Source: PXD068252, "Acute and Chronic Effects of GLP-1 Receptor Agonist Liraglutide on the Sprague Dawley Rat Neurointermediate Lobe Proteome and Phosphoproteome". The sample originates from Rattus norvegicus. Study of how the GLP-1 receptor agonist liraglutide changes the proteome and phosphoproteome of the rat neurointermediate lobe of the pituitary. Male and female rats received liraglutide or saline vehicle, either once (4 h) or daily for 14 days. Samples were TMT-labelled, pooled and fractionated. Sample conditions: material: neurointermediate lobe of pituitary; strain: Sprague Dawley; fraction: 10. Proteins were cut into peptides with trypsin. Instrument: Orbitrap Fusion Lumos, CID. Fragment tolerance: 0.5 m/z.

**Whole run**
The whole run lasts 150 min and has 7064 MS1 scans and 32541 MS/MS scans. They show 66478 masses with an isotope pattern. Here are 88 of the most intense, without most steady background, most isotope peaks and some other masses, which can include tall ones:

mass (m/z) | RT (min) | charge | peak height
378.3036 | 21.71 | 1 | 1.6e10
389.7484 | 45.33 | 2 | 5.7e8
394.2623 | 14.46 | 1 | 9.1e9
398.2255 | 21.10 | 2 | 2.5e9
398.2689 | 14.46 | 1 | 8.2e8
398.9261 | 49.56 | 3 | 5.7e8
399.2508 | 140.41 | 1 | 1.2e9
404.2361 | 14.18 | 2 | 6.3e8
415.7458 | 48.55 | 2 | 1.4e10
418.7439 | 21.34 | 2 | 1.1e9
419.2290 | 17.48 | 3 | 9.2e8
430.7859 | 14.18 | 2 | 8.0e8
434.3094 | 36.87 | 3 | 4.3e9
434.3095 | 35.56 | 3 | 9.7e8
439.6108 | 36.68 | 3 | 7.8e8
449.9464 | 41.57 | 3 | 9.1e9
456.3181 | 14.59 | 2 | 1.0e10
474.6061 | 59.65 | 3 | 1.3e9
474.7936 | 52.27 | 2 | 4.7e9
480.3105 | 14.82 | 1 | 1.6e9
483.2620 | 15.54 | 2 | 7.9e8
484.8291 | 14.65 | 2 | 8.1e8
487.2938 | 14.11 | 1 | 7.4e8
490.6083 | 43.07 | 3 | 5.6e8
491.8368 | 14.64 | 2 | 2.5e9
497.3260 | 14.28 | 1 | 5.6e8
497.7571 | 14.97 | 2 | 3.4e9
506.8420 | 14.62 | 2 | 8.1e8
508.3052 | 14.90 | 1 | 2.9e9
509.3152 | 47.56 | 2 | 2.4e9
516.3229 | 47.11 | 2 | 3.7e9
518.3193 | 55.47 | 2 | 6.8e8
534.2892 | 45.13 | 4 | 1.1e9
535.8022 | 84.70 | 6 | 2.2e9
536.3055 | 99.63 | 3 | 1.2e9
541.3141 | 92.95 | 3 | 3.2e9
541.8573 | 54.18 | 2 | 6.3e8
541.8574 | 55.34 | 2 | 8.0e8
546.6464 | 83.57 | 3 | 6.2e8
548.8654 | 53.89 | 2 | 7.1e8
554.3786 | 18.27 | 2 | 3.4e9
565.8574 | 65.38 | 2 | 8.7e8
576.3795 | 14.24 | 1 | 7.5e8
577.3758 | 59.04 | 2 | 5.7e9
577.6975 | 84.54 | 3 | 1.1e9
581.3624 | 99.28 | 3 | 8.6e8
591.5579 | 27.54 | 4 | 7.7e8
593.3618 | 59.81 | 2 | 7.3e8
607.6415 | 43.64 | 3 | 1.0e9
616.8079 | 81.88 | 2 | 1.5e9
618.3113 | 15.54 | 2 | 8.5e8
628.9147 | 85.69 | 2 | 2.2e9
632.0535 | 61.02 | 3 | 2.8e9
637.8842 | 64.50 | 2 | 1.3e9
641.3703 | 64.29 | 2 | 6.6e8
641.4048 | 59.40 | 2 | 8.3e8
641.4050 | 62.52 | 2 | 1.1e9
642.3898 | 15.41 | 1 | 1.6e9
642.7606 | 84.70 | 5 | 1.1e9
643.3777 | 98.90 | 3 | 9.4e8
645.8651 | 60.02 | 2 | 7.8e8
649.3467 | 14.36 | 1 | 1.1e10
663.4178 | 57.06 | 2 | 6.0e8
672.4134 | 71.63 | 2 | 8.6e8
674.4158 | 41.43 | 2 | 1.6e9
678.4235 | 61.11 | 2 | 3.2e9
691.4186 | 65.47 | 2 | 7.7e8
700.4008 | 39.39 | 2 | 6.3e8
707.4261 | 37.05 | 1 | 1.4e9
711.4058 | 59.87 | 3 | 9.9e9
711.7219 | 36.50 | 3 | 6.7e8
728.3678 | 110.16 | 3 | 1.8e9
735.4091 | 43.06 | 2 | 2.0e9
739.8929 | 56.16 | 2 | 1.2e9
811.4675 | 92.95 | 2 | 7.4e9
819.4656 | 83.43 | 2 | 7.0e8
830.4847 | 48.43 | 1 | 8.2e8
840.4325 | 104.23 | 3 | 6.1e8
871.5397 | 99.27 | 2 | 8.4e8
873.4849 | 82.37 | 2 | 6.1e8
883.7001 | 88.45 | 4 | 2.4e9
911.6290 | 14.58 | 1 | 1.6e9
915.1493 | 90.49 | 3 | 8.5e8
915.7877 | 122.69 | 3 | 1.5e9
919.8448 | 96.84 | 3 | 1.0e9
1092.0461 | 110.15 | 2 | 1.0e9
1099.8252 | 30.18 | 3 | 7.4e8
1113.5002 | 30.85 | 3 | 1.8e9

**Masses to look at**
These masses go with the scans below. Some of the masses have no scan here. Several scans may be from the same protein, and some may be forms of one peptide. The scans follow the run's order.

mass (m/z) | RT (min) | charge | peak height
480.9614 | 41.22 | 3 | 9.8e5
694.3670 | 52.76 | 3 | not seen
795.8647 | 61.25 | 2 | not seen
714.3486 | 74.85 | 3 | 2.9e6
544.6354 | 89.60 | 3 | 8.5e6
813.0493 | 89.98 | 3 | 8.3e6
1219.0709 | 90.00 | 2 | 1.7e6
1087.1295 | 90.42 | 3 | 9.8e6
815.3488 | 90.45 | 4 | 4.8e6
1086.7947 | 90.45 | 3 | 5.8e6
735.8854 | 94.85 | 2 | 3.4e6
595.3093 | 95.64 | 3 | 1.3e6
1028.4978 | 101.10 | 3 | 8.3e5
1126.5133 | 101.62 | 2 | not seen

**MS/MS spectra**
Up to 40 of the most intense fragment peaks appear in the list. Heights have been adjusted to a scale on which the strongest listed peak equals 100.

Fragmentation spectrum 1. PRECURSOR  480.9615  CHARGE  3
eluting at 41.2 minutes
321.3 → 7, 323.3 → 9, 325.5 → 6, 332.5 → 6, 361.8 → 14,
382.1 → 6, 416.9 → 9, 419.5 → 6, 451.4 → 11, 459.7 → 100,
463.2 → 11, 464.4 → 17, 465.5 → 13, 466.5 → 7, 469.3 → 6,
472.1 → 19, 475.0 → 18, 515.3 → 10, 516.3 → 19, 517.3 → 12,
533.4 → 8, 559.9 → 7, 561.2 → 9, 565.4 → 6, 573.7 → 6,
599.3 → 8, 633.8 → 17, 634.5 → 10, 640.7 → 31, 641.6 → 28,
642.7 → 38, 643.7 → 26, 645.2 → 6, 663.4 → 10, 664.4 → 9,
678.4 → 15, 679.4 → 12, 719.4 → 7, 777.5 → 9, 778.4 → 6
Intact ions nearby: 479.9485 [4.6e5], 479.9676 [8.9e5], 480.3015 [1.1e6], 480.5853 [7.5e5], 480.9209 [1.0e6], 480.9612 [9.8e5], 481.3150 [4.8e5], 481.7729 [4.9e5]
First choice: (tmtpro)-MK(tmtpro)GGQRR
Confidence: 25%
From: Neuroendocrine protein 7B2 (Scg5, P27682), if the peptide is right
Identified fragments: 516.3 (y4) | 633.8 (b6²⁺) | 475.0 (prec-H2O³⁺)

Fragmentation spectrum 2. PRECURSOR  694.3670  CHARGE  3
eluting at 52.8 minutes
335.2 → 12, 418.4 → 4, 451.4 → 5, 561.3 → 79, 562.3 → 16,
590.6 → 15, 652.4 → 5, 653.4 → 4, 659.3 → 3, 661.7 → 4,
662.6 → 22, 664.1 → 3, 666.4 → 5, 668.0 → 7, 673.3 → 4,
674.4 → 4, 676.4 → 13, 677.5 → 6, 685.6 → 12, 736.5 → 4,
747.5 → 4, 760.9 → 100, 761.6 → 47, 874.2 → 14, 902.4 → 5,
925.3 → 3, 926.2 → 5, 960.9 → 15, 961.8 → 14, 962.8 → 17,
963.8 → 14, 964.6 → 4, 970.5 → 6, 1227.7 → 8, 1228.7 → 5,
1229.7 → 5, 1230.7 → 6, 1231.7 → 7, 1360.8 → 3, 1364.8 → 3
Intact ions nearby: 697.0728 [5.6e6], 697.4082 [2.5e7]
First choice: (tmtpro)-ALEEK(tmtpro)PEDPEC(cam)R
Confidence: 90%
From: Interferon-induced protein with tetratricopeptide repeats 3 (Ifit3, A0ABK0M1M6)
Identified fragments: 335.2 (y2) | 561.3 (y4) | 676.4 (y5) | 902.4 (y7) | 668.0 (y8²⁺) | 747.5 (b4) | 760.9 (b8²⁺) | 874.2 (b10²⁺) | 590.6 (b5²⁺ or a3) | 562.3 (y4 13C) | 677.5 (y5 13C)

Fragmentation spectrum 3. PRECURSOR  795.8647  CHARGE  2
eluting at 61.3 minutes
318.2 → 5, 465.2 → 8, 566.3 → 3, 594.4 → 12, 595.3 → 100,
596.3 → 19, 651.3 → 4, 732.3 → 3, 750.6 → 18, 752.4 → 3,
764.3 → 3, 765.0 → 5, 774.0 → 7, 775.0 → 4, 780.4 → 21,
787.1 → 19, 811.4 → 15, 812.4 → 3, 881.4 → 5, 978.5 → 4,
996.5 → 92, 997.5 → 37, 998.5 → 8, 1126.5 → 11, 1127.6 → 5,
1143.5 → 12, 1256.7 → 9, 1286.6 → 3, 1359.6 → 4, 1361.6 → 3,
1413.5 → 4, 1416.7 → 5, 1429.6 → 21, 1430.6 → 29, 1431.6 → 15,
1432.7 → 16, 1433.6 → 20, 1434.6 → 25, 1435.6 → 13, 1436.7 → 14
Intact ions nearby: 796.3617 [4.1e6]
First choice: (tmtpro)-C(cam)EGETDFIC(cam)R
Confidence: 99%
From: Plasminogen (Plg, Q01177)
Identified fragments: 595.3 (y4) | 811.4 (y6) | 997.5 (y8) | 1126.5 (y9) | 465.2 (b1) | 594.4 (b2) | 651.3 (b3) | 780.4 (b4) | 881.4 (b5) | 996.5 (b6) | 1143.5 (b7) | 1256.7 (b8) | 1416.7 (b9) | 318.2 (y2-NH3) | 978.5 (b6-H2O) | 566.3 (a2) | 752.4 (a4) | 787.1 (prec-H2O²⁺) | 596.3 (y4 13C) | 812.4 (y6 13C) | 998.5 (y8 13C) | 1127.6 (y9 13C)

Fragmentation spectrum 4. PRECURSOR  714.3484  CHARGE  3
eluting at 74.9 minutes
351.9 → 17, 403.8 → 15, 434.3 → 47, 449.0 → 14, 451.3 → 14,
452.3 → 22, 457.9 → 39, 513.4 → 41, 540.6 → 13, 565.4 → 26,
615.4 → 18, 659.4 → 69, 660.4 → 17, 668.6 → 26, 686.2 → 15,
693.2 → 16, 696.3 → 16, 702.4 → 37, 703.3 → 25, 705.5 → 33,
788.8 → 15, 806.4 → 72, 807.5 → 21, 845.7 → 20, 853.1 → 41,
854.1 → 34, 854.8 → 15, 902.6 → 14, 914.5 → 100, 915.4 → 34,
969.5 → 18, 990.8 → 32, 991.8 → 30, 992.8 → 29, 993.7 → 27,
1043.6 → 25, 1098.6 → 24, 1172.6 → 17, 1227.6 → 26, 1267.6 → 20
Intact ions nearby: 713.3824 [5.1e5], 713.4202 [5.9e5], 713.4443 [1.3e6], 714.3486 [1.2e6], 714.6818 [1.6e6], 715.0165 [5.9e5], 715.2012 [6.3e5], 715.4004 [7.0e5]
First choice: (tmtpro)-EPQFYEEPDHLNYR
Confidence: 99%
From: Regulating synaptic membrane exocytosis protein 2 (Rims2, Q9JIS1)
Identified fragments: 452.3 (y3) | 565.4 (y4) | 702.4 (y5) | 351.9 (y5²⁺) | 914.5 (y7) | 457.9 (y7²⁺) | 1043.6 (y8) | 1172.6 (y9) | 668.6 (y10²⁺) | 854.8 (y13²⁺) | 434.3 (b1) | 659.4 (b3) | 806.4 (b4) | 403.8 (b4²⁺) | 969.5 (b5) | 1098.6 (b6) | 1227.6 (b7) | 788.8 (b10²⁺) | 845.7 (b11²⁺) | 902.6 (b12²⁺) | 449.0 (y7-H2O²⁺) | 513.4 (b2-H2O or y8-H2O²⁺) | 660.4 (b3 13C) | 807.5 (b4 13C) | 915.4 (y7 13C)

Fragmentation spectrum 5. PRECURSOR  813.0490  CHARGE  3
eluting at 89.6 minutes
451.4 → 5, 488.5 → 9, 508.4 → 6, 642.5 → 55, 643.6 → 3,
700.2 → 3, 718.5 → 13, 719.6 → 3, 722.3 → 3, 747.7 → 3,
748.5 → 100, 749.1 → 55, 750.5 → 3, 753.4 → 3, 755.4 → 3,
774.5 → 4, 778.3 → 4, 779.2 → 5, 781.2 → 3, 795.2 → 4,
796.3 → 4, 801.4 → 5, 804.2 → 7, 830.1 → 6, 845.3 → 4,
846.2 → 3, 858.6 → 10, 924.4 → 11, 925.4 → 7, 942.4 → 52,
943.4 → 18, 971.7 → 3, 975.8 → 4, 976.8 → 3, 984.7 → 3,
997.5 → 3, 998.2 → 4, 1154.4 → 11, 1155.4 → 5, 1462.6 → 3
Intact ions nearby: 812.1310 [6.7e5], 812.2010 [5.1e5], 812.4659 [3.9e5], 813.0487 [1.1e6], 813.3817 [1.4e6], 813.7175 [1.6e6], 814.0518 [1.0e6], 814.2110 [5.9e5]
First choice: DFSEDQGYPDPPNPC(cam)PLGK(tmtpro)
Confidence: 99%
From: Neuroendocrine protein 7B2 (Scg5, P27682)
Identified fragments: 451.4 (y1) | 508.4 (y2) | 718.5 (y4) | 488.5 (y6²⁺) | 642.5 (y9²⁺) | 700.2 (y10²⁺) | 748.5 (y11²⁺) | 830.1 (y12²⁺) | 858.6 (y13²⁺) | 722.3 (b6) | 779.2 (b7) | 942.4 (b8) | 1154.4 (b10) | 1462.6 (b13) | 924.4 (b8-H2O) | 719.6 (y4 13C) | 943.4 (b8 13C) | 1155.4 (b10 13C)

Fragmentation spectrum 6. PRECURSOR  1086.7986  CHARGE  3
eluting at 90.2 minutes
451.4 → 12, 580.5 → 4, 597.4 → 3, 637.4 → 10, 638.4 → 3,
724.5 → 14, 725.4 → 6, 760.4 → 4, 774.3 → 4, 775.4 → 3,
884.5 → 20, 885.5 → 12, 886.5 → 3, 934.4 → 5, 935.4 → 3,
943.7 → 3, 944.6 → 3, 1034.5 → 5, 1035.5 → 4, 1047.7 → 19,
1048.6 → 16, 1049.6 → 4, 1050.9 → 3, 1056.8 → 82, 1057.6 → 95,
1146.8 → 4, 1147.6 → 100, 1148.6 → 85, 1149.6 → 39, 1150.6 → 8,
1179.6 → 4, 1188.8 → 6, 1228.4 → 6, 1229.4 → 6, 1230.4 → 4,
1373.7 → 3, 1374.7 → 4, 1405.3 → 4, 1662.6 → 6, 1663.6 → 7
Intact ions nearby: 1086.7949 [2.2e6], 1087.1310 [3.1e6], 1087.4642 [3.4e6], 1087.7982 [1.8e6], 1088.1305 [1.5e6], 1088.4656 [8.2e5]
First choice: (tmtpro)-YEYC(cam)NIPEC(cam)EEEC(cam)MYC(cam)SGEK(tmtpro)
Confidence: 99%
From: Plasminogen (Plg, Q01177)
Identified fragments: 451.4 (y1) | 580.5 (y2) | 637.4 (y3) | 724.5 (y4) | 884.5 (y5) | 943.7 (y12²⁺) | 1056.8 (y14²⁺) | 597.4 (b2) | 760.4 (b3) | 1034.5 (b5) | 1147.6 (b6) | 1373.7 (b8) | 934.4 (y12-H2O²⁺) | 1047.7 (y6 or y14-H2O²⁺) | 638.4 (y3 13C) | 725.4 (y4 13C) | 885.5 (y5 13C) | 1035.5 (b5 13C) | 1148.6 (b6 13C) | 1374.7 (b8 13C)

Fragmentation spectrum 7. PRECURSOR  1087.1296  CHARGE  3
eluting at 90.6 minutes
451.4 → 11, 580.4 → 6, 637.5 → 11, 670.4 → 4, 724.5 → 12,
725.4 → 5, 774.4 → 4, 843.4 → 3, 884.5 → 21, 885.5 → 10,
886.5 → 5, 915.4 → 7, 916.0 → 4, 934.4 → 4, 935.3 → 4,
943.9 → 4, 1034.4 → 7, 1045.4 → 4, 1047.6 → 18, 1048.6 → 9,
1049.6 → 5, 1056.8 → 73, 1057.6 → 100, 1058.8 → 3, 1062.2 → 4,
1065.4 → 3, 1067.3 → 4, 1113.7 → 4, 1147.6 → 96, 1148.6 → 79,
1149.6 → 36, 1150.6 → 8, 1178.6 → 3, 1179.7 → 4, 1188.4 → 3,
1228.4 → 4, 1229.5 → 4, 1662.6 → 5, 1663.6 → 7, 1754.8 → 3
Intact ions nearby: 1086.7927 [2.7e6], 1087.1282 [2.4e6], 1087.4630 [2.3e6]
First choice: (tmtpro)-YEYC(cam)NIPEC(cam)EEEC(cam)MYC(cam)SGEK(tmtpro) as its M+1 isotope
Confidence: 99%
From: Plasminogen (Plg, Q01177)
Identified fragments: 451.4 (y1) | 580.4 (y2) | 637.5 (y3) | 724.5 (y4) | 884.5 (y5) | 1047.6 (y6) | 1178.6 (y7) | 1056.8 (y14²⁺) | 1034.4 (b5) | 1147.6 (b6) | 1662.6 (b10) | 934.4 (y12-H2O²⁺) | 725.4 (y4 13C) | 885.5 (y5 13C) | 1048.6 (y6 13C) | 1148.6 (b6 13C)

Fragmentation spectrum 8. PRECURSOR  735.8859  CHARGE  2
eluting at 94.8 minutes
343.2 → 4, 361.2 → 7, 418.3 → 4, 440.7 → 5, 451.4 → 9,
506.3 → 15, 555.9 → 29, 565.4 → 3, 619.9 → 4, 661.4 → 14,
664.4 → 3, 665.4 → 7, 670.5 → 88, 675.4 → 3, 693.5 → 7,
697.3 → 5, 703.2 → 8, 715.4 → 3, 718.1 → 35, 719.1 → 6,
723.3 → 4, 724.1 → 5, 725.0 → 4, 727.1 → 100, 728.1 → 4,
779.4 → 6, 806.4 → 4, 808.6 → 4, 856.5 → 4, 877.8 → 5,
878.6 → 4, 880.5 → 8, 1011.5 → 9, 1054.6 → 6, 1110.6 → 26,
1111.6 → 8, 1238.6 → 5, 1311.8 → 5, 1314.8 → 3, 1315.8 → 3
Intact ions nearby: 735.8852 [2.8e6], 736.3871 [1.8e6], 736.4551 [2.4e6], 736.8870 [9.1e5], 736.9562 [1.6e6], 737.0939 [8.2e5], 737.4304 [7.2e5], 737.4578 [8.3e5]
First choice: (tmtpro)-GMTASQMVQTL
Confidence: 99%
From: Serpin B6 (Serpinb6a, A0ABK0LM84)
Identified fragments: 361.2 (y3) | 806.4 (y7) | 665.4 (b4) | 880.5 (b6) | 1011.5 (b7) | 1110.6 (b8) | 1238.6 (b9) | 343.2 (y3-H2O) | 727.1 (prec-H2O²⁺) | 1111.6 (b8 13C)

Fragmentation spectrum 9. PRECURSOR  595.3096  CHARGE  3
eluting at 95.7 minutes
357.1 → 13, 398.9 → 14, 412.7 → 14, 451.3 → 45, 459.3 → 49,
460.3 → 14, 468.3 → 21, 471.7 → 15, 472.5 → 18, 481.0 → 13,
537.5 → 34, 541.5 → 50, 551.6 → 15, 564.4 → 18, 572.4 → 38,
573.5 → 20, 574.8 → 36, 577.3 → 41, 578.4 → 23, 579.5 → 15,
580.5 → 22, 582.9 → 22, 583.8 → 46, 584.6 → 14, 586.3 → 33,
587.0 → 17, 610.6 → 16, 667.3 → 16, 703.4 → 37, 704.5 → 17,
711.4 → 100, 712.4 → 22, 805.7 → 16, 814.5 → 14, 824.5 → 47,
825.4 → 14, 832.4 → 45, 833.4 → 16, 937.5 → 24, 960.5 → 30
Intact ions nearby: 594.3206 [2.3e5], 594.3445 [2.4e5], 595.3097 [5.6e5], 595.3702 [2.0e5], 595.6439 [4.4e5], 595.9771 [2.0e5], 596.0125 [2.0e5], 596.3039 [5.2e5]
First choice: (tmtpro)-YQDIQEMIFHR
Confidence: 99%
From: Amine oxidase [copper-containing] 3 (Aoc3, O08590)
Identified fragments: 459.3 (y3) | 572.4 (y4) | 703.4 (y5) | 832.4 (y6) | 960.5 (y7) | 481.0 (y7²⁺) | 537.5 (y8²⁺) | 468.3 (b1) | 711.4 (b3) | 824.5 (b4) | 541.5 (b6²⁺) | 805.7 (b10²⁺) | 471.7 (y7-H2O²⁺) | 460.3 (y3 13C) | 704.5 (y5 13C) | 712.4 (b3 13C) | 825.4 (b4 13C) | 833.4 (y6 13C)

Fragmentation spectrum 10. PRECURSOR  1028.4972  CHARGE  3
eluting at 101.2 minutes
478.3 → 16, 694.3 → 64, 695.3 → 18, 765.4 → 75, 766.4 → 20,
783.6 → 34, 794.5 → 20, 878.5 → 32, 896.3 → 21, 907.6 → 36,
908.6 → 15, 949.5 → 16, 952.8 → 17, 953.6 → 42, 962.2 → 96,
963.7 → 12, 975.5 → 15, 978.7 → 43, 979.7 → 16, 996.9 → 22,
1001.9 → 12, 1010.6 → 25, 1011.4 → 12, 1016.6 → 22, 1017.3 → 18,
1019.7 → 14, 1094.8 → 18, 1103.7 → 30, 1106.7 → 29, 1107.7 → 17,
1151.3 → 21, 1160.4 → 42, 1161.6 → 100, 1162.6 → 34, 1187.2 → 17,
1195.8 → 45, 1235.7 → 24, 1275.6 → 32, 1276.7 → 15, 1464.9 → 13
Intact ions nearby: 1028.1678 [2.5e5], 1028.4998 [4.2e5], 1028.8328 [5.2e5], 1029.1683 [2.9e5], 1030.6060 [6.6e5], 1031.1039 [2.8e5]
First choice: (tmtpro)-LQTFLAQEDNTDQNPDALASEDTSR
Confidence: 99%
From: Outer kinetochore KNL1 complex subunit ZWINT (Zwint, Q8VIL3)
Identified fragments: 478.3 (y4) | 694.3 (y6) | 765.4 (y7) | 878.5 (y8) | 949.5 (y9) | 1161.6 (y11) | 1275.6 (y12) | 794.5 (b4) | 907.6 (b5) | 978.7 (b6) | 1106.7 (b7) | 1235.7 (b8) | 1464.9 (b10) | 783.6 (b11²⁺) | 962.2 (b14²⁺) | 1010.6 (b15²⁺) | 1103.7 (b17²⁺) | 1160.4 (b18²⁺) | 1195.8 (b19²⁺) | 896.3 (b13-H2O²⁺) | 1094.8 (b17-H2O²⁺) | 1151.3 (b18-H2O²⁺) | 695.3 (y6 13C) | 766.4 (y7 13C) | 908.6 (b5 13C) | 979.7 (b6 13C) | 1107.7 (b7 13C) | 1162.6 (y11 13C) | 1276.7 (y12 13C)

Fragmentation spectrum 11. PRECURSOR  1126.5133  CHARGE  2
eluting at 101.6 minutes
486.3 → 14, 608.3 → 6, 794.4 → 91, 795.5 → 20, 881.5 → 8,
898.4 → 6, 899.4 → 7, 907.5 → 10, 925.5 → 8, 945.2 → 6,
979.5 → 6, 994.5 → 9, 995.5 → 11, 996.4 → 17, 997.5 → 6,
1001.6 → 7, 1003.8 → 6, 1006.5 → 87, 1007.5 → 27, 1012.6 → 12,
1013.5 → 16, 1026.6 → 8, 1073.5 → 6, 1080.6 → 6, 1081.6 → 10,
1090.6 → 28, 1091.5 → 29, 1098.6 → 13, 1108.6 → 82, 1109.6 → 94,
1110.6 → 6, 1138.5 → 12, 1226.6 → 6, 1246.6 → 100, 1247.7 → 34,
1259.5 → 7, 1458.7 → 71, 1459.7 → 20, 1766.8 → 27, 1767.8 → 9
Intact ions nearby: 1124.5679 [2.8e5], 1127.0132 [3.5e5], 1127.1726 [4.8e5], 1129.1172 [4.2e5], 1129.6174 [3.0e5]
First choice: (tmtpro)-DFSEDQGYPDPPNPC(cam)PL
Confidence: 90%
From: Neuroendocrine protein 7B2 (Scg5, P27682)
Identified fragments: 486.3 (y4) | 794.4 (y7) | 1006.5 (y9) | 1226.6 (y11) | 898.4 (b5) | 1026.6 (b6) | 1246.6 (b8) | 1458.7 (b10) | 1766.8 (b13) | 881.5 (b5-NH3) | 795.5 (y7 13C) | 1007.5 (y9 13C) | 1247.7 (b8 13C) | 1459.7 (b10 13C) | 1767.8 (b13 13C)

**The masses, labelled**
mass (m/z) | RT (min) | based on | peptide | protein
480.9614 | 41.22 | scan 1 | (tmtpro)-MK(tmtpro)GGQRR (only a guess) | Scg5, if the peptide is right
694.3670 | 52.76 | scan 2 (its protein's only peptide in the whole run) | (tmtpro)-ALEEK(tmtpro)PEDPEC(cam)R | Ifit3 (rests on one peptide)
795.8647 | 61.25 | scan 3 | (tmtpro)-C(cam)EGETDFIC(cam)R | Plg
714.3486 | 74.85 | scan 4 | (tmtpro)-EPQFYEEPDHLNYR | Rims2
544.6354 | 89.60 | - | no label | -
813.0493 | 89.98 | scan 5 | DFSEDQGYPDPPNPC(cam)PLGK(tmtpro) | Scg5
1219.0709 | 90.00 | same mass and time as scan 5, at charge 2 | DFSEDQGYPDPPNPC(cam)PLGK(tmtpro) | Scg5
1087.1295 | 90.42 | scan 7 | (tmtpro)-YEYC(cam)NIPEC(cam)EEEC(cam)MYC(cam)SGEK(tmtpro) as its M+1 isotope | Plg
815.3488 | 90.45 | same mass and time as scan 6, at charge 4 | (tmtpro)-YEYC(cam)NIPEC(cam)EEEC(cam)MYC(cam)SGEK(tmtpro) | Plg
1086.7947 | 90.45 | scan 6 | (tmtpro)-YEYC(cam)NIPEC(cam)EEEC(cam)MYC(cam)SGEK(tmtpro) | Plg
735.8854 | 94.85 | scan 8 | (tmtpro)-GMTASQMVQTL | Serpinb6a
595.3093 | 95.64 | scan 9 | (tmtpro)-YQDIQEMIFHR | Aoc3
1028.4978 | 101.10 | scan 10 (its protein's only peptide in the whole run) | (tmtpro)-LQTFLAQEDNTDQNPDALASEDTSR | Zwint (rests on one peptide)
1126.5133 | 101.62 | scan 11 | (tmtpro)-DFSEDQGYPDPPNPC(cam)PL | Scg5

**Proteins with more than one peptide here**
- Scans 3, 6 and 7: 2 peptides of Plasminogen (Plg, Q01177). These scans cover residues 53-62 and 173-192 of its 812 residues.
- Scans 5 and 11: 2 peptides of Neuroendocrine protein 7B2 (Scg5, P27682). These scans cover residues 104-122 of its 210 residues. Scan 1 may belong here too.